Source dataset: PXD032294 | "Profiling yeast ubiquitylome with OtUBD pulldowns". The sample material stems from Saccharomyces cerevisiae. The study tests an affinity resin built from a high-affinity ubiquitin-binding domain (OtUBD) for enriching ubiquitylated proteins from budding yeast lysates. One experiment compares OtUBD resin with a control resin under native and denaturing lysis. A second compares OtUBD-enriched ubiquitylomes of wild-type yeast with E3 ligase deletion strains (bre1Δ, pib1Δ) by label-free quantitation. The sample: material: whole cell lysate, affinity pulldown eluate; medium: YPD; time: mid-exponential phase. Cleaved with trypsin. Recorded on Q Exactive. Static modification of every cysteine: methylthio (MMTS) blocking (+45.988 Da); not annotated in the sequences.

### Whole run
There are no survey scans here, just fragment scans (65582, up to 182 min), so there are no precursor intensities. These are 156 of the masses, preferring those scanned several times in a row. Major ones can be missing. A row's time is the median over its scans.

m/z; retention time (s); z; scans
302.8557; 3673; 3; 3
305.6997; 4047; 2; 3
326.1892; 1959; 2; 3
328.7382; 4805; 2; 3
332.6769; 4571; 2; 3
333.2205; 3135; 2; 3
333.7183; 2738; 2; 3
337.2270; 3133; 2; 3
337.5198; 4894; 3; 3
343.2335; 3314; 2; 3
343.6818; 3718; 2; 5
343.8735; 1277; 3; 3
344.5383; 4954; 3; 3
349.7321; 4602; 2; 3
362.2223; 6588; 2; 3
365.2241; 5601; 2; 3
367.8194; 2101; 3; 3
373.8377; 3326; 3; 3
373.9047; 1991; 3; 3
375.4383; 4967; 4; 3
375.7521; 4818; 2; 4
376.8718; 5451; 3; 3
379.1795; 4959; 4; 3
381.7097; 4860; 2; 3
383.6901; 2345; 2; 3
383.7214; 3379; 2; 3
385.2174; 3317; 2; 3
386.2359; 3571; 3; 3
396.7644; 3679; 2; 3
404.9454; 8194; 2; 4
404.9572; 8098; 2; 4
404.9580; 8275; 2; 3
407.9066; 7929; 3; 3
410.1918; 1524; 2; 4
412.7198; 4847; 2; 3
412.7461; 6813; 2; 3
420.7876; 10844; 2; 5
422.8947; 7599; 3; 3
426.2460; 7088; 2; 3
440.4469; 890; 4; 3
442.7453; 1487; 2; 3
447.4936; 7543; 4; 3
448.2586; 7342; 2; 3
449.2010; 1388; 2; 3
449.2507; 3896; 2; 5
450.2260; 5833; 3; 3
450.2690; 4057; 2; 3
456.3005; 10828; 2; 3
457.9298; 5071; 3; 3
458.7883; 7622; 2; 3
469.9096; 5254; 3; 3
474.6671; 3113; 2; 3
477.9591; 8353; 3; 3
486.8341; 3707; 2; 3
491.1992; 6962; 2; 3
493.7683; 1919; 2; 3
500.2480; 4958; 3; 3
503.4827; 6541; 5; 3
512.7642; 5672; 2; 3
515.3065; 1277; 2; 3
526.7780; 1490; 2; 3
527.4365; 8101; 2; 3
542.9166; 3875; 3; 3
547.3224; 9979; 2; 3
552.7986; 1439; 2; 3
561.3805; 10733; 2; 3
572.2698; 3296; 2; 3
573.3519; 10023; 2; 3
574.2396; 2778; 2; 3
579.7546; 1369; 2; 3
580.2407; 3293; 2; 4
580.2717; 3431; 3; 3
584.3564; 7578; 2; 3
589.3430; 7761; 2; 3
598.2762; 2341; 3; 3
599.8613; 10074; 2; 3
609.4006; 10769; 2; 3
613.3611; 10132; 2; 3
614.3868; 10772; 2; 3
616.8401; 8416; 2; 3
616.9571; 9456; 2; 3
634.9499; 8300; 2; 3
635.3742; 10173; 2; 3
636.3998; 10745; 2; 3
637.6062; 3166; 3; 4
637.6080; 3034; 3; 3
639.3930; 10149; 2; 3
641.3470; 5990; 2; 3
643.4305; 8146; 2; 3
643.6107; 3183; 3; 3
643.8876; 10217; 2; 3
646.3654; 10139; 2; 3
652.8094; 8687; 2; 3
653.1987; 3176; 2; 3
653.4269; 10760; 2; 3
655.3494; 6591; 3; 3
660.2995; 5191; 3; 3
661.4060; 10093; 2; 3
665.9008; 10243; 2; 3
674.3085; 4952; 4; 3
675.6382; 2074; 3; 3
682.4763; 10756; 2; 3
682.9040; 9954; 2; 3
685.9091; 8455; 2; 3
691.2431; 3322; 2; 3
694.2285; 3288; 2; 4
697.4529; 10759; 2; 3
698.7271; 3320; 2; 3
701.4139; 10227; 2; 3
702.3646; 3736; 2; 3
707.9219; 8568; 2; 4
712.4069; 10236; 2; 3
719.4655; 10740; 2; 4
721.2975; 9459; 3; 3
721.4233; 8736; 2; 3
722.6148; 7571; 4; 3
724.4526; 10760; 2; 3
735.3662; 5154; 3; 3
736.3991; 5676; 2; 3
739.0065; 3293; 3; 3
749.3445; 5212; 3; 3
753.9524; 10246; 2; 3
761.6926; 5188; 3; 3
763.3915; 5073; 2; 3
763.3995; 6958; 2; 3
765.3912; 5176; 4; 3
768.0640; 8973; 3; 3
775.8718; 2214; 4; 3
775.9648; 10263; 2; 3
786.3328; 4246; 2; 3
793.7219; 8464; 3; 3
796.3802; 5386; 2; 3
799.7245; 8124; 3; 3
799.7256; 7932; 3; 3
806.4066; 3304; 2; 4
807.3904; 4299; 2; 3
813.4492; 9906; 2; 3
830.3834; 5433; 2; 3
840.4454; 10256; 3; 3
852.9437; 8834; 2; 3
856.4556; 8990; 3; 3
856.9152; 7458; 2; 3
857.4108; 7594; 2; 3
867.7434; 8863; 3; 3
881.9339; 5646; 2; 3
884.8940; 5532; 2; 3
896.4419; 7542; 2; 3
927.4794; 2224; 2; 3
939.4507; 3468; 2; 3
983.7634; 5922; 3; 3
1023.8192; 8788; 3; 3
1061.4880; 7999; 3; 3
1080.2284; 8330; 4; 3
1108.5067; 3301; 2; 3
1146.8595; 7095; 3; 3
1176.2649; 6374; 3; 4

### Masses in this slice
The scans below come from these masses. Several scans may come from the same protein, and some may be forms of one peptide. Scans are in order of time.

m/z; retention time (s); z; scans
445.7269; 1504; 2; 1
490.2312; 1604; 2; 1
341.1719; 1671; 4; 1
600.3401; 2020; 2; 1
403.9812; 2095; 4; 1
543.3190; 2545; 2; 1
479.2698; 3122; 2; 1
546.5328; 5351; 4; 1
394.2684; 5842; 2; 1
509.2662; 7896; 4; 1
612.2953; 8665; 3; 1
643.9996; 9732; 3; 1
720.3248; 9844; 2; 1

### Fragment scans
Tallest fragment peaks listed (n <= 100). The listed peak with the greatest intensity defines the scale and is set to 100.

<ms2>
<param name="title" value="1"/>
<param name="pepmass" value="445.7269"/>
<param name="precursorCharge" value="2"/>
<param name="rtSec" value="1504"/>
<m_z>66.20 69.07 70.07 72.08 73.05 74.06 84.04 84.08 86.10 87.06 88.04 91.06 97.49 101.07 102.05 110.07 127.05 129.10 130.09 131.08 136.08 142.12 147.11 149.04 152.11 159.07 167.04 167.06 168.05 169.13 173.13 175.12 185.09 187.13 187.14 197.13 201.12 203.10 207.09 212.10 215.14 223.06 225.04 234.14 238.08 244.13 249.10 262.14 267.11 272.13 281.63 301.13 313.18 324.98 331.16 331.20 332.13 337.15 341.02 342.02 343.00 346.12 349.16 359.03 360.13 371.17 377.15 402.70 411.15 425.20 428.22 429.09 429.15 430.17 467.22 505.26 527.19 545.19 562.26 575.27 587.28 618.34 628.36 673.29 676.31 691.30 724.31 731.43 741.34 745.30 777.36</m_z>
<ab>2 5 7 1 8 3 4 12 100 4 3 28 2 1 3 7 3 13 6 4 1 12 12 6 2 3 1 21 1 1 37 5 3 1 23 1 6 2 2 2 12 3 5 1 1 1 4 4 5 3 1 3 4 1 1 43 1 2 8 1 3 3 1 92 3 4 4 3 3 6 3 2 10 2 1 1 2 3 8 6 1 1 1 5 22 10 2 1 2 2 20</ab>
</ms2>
Identified fragments:
147.11 → y(1) +K
234.14 → y(2) +S
331.20 → y(3) +P
575.27 → y(5) +ED
676.31 → y(6) +T
777.36 → y(7) +T
215.14 → b(2) +IT
129.10 → y(1)-H2O
130.09 → y(1)-NH3
313.18 → y(3)-H2O
428.22 → y(4)-H2O
197.13 → b(2)-H2O
187.14 → a(2)
70.07 → imm. P
74.06 → imm. T
84.04 → imm. E-H2O
84.08 → imm. K-NH3
86.10 → imm. L/I
88.04 → imm. D
102.05 → imm. E
ID: ITTEDPSK
Estimated probability: 99%
Likely also present: SLEHYDK [z=2] - b(2) 201.12, y(2) 262.14, y(3) 425.20, b(4) 467.22, y(4) 562.26, y(5) 691.30

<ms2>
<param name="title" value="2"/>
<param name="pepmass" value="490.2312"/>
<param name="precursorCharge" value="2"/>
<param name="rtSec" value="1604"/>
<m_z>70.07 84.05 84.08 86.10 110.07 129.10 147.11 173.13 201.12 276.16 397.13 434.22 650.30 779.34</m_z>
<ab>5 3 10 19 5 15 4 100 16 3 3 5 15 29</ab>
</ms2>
Identified fragments:
147.11 → y(1) +K
276.16 → y(2) +E
434.22 → y(4) +SA
650.30 → y(6) +TD
779.34 → y(7) +E
201.12 → b(2) +SL
129.10 → y(1)-H2O
173.13 → a(2)
84.05 → imm. E-H2O
84.08 → imm. K-NH3
86.10 → imm. L/I
ID: SLETDSAEK
Estimated probability: 99%

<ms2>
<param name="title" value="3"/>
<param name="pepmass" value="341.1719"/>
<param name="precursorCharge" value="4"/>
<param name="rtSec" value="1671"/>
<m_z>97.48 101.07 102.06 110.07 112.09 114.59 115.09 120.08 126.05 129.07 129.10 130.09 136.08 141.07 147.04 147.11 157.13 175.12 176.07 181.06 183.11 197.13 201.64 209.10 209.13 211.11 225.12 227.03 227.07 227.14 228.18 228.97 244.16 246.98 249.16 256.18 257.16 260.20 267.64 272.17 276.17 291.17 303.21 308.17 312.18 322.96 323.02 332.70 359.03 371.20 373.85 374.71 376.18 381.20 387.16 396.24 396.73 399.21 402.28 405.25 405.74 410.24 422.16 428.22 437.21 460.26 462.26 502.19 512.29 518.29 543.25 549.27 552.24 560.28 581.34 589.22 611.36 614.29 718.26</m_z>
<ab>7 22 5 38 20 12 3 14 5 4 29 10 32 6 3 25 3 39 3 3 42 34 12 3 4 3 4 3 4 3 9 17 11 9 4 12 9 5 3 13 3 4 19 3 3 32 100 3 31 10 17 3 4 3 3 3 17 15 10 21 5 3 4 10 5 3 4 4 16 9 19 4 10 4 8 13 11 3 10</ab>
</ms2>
Identified fragments:
175.12 → y(1) +R
303.21 → y(2) +K
402.28 → y(3) +V
201.64 → y(3)²⁺
381.20 → y(6)²⁺ +DDE
560.28 → y(9)²⁺ +SDR
373.85 → y(9)³⁺
257.16 → y(4)-H2O²⁺
225.12 → b(2)-H2O
102.06 → a(1)
112.09 → imm. R-NH3
ID: ELSDRDDEVKR
Estimated probability: 90%

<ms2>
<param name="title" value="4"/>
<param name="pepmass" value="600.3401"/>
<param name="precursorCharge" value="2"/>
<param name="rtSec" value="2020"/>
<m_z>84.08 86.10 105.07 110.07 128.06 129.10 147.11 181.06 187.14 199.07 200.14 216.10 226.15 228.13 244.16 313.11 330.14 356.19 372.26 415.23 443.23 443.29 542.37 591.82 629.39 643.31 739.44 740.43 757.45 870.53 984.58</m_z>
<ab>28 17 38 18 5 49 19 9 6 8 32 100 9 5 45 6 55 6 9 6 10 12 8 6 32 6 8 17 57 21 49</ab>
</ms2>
Identified fragments:
147.11 → y(1) +K
244.16 → y(2) +P
372.26 → y(3) +K
443.29 → y(4) +A
542.37 → y(5) +V
629.39 → y(6) +S
757.45 → y(7) +Q
870.53 → y(8) +I
984.58 → y(9) +N
216.10 → b(2) +SQ
330.14 → b(3) +N
443.23 → b(4) +I
129.10 → y(1)-H2O
226.15 → y(2)-H2O
739.44 → y(7)-H2O
740.43 → y(7)-NH3
199.07 → b(2)-NH3
313.11 → b(3)-NH3
415.23 → a(4)
591.82 → prec-NH3²⁺
200.14 → int. AK
228.13 → int. NI
356.19 → int. QNI
84.08 → imm. K-NH3
86.10 → imm. L/I
ID: SQNIQSVAKPK
Estimated probability: 99%

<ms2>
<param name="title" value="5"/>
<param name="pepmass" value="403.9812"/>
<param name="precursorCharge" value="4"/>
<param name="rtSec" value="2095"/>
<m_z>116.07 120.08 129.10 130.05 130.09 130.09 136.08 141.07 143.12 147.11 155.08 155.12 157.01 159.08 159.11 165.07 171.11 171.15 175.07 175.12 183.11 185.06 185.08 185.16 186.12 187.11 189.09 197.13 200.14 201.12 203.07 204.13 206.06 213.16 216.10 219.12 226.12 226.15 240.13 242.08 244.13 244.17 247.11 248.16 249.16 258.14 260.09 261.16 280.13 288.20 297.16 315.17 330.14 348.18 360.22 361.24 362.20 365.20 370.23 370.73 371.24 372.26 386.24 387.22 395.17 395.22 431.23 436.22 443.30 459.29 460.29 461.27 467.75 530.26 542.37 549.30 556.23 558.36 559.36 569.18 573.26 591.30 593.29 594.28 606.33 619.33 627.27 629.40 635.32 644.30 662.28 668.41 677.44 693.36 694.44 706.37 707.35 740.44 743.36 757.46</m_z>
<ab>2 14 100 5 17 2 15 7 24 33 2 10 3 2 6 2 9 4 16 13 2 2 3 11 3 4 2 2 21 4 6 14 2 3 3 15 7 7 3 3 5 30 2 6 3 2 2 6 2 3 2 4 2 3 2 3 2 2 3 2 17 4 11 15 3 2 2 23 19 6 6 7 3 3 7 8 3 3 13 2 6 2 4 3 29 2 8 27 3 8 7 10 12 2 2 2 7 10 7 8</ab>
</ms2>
Against scan 4, this peptide measures about 413.23 Da heavier. Shared peaks include that scan's y(1), y(2), y(3), y(4), y(5), y(6) and y(7). Shifted by that mass: that scan's b(3) to 743.36 (b(7) here).
Identified fragments:
147.11 → y(1) +K
244.17 → y(2) +P
372.26 → y(3) +K
443.30 → y(4) +A
542.37 → y(5) +V
629.40 → y(6) +S
757.46 → y(7) +Q
171.11 → b(2) +VA
315.17 → b(6)²⁺
743.36 → b(7) +N
129.10 → y(1)-H2O
130.09 → y(1)-NH3
226.15 → y(2)-H2O
370.23 → y(7)-H2O²⁺
143.12 → a(2)
258.14 → a(3)
330.14 → int. SQN
ID: VADKSQNIQSVAKPK
Estimated probability: 99%
Likely also present: DSGIGMTK [z=2] - b(2) 203.07, y(2) 248.16, b(3) 260.09, y(4) 436.22, y(6) 606.33, b(7) 662.28, y(7) 693.36

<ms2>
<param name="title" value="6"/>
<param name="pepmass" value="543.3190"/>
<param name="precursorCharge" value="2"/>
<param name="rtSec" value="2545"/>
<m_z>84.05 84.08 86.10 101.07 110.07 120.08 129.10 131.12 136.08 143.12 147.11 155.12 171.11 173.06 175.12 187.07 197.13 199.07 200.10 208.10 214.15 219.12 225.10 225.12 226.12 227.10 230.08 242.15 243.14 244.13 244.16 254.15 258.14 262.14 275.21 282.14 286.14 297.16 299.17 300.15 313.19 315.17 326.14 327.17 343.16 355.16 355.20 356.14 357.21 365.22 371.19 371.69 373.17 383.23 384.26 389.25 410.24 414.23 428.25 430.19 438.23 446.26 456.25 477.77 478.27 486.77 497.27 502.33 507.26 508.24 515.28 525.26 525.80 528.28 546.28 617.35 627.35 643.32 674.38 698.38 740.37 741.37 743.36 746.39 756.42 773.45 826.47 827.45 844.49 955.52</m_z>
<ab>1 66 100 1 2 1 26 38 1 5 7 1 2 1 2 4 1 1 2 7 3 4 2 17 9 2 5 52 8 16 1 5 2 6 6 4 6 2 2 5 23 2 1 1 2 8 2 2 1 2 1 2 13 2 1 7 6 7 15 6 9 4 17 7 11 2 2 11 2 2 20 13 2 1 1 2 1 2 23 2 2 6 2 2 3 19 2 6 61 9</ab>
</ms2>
Identified fragments:
147.11 → y(1) +K
275.21 → y(2) +K
389.25 → y(3) +N
502.33 → y(4) +L
617.35 → y(5) +D
674.38 → y(6) +G
773.45 → y(7) +V
844.49 → y(8) +A
486.77 → y(9)²⁺ +Q
242.15 → b(2) +LQ
313.19 → b(3) +A
129.10 → y(1)-H2O
756.42 → y(7)-NH3
826.47 → y(8)-H2O
827.45 → y(8)-NH3
414.23 → y(8)-NH3²⁺
955.52 → y(9)-NH3
477.77 → y(9)-H2O²⁺
478.27 → y(9)-NH3²⁺
225.12 → b(2)-NH3
214.15 → a(2)
143.12 → int. AV-CO
171.11 → int. AV
173.06 → int. GD
200.10 → int. QA
243.14 → int. NK
286.14 → int. GDL
299.17 → int. QAV
343.16 → int. DLN
84.05 → imm. Q-NH3
84.08 → imm. K-NH3
86.10 → imm. L/I
101.07 → imm. Q
ID: LQAVGDLNKK
Estimated probability: 99%

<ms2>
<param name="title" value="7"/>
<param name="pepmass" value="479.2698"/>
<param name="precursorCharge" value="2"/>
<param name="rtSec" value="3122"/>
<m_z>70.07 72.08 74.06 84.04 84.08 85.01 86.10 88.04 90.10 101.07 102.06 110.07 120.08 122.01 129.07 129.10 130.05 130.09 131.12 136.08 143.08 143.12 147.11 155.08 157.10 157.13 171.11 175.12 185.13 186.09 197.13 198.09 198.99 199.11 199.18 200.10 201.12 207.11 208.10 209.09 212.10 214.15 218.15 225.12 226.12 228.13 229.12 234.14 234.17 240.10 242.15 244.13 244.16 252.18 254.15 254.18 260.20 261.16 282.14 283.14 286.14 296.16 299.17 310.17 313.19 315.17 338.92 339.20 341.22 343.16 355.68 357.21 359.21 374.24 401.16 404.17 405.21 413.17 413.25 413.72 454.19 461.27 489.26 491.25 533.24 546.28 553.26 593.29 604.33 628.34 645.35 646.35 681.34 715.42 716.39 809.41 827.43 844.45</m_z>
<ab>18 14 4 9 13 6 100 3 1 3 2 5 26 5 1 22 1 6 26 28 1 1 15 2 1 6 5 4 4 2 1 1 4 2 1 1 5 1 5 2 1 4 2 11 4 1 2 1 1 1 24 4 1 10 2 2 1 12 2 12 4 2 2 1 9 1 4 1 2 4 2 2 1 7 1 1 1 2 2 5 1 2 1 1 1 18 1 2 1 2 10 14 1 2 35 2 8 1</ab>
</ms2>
Relative to scan 6, the neutral mass is about 128.10 Da lighter. The peaks in common include that scan's b(2), b(3) and y(1). Moved by the same mass: that scan's y(3) to 261.16 (y(2) here), y(4) to 374.24 (y(3) here), y(5) to 489.26 (y(4) here), y(6) to 546.28 (y(5) here), y(7) to 645.35 (y(6) here).
Identified fragments:
147.11 → y(1) +K
261.16 → y(2) +N
374.24 → y(3) +L
489.26 → y(4) +D
546.28 → y(5) +G
645.35 → y(6) +V
716.39 → y(7) +A
844.45 → y(8) +Q
242.15 → b(2) +LQ
313.19 → b(3) +A
129.10 → y(1)-H2O
130.09 → y(1)-NH3
244.13 → y(2)-NH3
357.21 → y(3)-NH3
628.34 → y(6)-NH3
827.43 → y(8)-NH3
413.72 → y(8)-H2O²⁺
225.12 → b(2)-NH3
296.16 → b(3)-NH3
214.15 → a(2)
143.12 → int. AV-CO
157.10 → int. VG
171.11 → int. AV
200.10 → int. QA
201.12 → int. DL-CO
228.13 → int. LN
229.12 → int. DL
286.14 → int. GDL
299.17 → int. QAV
343.16 → int. DLN
72.08 → imm. V
84.04 → imm. Q-NH3
84.08 → imm. K-NH3
86.10 → imm. L/I
88.04 → imm. D
101.07 → imm. Q
ID: LQAVGDLNK
Estimated probability: 99%

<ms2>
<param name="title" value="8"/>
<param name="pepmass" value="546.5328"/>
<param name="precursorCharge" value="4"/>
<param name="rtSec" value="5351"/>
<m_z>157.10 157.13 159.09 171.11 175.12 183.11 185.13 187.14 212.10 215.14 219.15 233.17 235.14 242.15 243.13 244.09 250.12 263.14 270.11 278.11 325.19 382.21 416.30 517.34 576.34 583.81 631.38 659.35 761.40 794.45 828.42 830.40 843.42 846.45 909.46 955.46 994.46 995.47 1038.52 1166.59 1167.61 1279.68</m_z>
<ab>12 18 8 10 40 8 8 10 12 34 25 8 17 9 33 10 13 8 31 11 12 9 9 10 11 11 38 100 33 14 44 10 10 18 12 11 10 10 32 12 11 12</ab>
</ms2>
Identified fragments:
175.12 → y(1) +R
416.30 → y(3) +LK
517.34 → y(4) +T
631.38 → y(5) +N
794.45 → y(6) +Y
909.46 → y(7) +D
1038.52 → y(8) +E
583.81 → y(9)²⁺ +K
1279.68 → y(10) +L
761.40 → y(12)²⁺ +NQ
955.46 → y(15)-H2O²⁺
ID: AAIENYNQLKEDYNTLKR
Estimated probability: 99%

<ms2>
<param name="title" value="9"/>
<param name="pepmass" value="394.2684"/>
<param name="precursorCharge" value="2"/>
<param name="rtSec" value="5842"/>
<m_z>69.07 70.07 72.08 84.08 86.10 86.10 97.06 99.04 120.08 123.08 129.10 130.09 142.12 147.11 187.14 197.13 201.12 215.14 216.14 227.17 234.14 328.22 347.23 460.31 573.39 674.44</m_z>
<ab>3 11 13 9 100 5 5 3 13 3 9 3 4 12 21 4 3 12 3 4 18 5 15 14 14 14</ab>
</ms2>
Identified fragments:
147.11 → y(1) +K
234.14 → y(2) +S
347.23 → y(3) +L
460.31 → y(4) +L
573.39 → y(5) +L
674.44 → y(6) +T
215.14 → b(2) +LT
328.22 → b(3) +L
129.10 → y(1)-H2O
130.09 → y(1)-NH3
216.14 → y(2)-H2O
197.13 → b(2)-H2O
187.14 → a(2)
201.12 → int. LS
227.17 → int. LL
84.08 → imm. K-NH3
86.10 → imm. L/I
ID: LTLLLSK
Estimated probability: 99%

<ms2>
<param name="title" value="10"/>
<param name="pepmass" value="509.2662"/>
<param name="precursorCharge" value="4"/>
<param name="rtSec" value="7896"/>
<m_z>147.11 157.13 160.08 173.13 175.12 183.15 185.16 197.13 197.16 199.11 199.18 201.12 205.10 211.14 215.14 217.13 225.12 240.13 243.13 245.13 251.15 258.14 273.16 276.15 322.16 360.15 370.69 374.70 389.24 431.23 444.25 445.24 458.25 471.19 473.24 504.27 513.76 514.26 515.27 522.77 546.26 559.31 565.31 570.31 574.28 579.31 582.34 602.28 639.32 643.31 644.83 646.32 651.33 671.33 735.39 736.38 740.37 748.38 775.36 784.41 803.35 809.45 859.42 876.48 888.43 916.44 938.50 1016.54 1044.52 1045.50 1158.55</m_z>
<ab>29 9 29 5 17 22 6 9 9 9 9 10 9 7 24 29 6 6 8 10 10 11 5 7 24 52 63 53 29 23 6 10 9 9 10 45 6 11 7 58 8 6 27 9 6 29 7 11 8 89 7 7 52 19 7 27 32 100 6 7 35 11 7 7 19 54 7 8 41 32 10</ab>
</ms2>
Identified fragments:
147.11 → y(1) +K
276.15 → y(2) +E
389.24 → y(3) +L
504.27 → y(4) +D
651.33 → y(5) +F
748.38 → y(6) +P
374.70 → y(6)²⁺
458.25 → b(8)²⁺
1044.52 → b(9) +E
522.77 → b(9)²⁺
579.31 → b(10)²⁺ +L
258.14 → y(2)-H2O
859.42 → y(7)-H2O
513.76 → b(9)-H2O²⁺
514.26 → b(9)-NH3²⁺
570.31 → b(10)-H2O²⁺
1016.54 → a(9)
360.15 → int. PFD
473.24 → int. PFDL
602.28 → int. PFDLE
ID: KLTCRPGLELEPFDLEK
Estimated probability: 99%

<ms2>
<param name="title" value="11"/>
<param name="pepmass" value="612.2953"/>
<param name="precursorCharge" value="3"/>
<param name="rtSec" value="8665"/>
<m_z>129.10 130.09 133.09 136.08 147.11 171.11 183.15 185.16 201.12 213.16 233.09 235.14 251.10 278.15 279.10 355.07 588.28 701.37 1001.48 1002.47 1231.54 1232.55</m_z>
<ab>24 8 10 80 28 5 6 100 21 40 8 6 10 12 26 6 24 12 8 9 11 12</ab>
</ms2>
Identified fragments:
147.11 → y(1) +K
278.15 → y(2) +M
588.28 → y(4) +FY
701.37 → y(5) +L
1001.48 → y(7) +YH
1231.54 → y(9) +DD
213.16 → b(2) +IV
129.10 → y(1)-H2O
130.09 → y(1)-NH3
185.16 → a(2)
251.10 → int. YD-CO
279.10 → int. YD
136.08 → imm. Y
1002.47 → y(7) M+1
1232.55 → y(9) M+1
ID: IVYDLDDYHLFYMK
Estimated probability: 99%

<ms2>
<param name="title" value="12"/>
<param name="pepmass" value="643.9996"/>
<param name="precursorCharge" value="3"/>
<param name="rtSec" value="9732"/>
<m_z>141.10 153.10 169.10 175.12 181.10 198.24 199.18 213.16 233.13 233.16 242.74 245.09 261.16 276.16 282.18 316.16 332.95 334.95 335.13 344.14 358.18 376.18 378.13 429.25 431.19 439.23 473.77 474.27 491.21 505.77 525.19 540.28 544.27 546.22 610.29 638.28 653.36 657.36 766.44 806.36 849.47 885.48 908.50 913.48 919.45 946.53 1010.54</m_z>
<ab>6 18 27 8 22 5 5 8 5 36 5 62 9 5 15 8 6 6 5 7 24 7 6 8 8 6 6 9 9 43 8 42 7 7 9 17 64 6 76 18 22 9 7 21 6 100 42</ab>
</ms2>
Identified fragments: none
ID: unknown

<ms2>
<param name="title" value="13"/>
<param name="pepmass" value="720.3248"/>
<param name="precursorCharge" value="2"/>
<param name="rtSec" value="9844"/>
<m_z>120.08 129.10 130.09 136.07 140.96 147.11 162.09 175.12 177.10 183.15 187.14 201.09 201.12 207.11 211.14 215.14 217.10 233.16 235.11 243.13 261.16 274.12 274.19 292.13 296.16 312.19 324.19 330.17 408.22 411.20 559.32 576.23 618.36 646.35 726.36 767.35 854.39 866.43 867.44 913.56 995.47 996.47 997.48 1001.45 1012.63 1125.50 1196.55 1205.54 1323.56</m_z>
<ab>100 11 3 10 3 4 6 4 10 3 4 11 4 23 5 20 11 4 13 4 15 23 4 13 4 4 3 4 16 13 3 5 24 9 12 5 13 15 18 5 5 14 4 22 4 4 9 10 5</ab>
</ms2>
Identified fragments:
147.11 → y(1) +K
261.16 → y(2) +N
408.22 → y(3) +F
618.36 → y(5) +PL
767.35 → y(6) +C
854.39 → y(7) +S
1001.45 → y(8) +F
1205.54 → y(10) +GF
235.11 → b(2) +FS
292.13 → b(3) +G
129.10 → y(1)-H2O
130.09 → y(1)-NH3
217.10 → b(2)-H2O
274.12 → b(3)-H2O
207.11 → a(2)
183.15 → int. PL-CO
211.14 → int. PL
120.08 → imm. F
ID: FSGFFSCPLFNK
Estimated probability: 99%

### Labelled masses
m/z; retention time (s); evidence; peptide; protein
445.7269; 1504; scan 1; ITTEDPSK; PYC2
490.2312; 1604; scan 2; SLETDSAEK; STE23
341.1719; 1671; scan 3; ELSDRDDEVKR; SEC2
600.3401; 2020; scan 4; SQNIQSVAKPK; PYC2
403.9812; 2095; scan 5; VADKSQNIQSVAKPK; PYC2
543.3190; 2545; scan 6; LQAVGDLNKK; PYC2 (or a close relative)
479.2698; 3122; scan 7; LQAVGDLNK; PYC2 (or a close relative)
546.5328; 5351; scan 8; AAIENYNQLKEDYNTLKR; SEC2
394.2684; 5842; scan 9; LTLLLSK; GYP7
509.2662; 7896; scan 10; KLTCRPGLELEPFDLEK; PYC2 (or a close relative)
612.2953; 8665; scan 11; IVYDLDDYHLFYMK; SPE2
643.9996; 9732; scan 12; unlabelled; -
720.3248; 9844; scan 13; FSGFFSCPLFNK; STE23

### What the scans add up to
- Scans 1, 4, 5, 6, 7 and 10: 6 peptides of Pyruvate carboxylase 2 (PYC2, P32327). These scans cover residues 363-370, 965-981, 1053-1062 and 1081-1095 of its 1180 residues. 3 of the peptides could also come from a close relative.
- Scans 2 and 13: 2 peptides of A-factor-processing enzyme (STE23, Q06010). These scans cover residues 175-186 and 495-503 of its 1027 residues.
- Scans 3 and 8: 2 peptides of Rab guanine nucleotide exchange factor SEC2 (SEC2, P17065). These scans cover residues 47-75 of its 759 residues.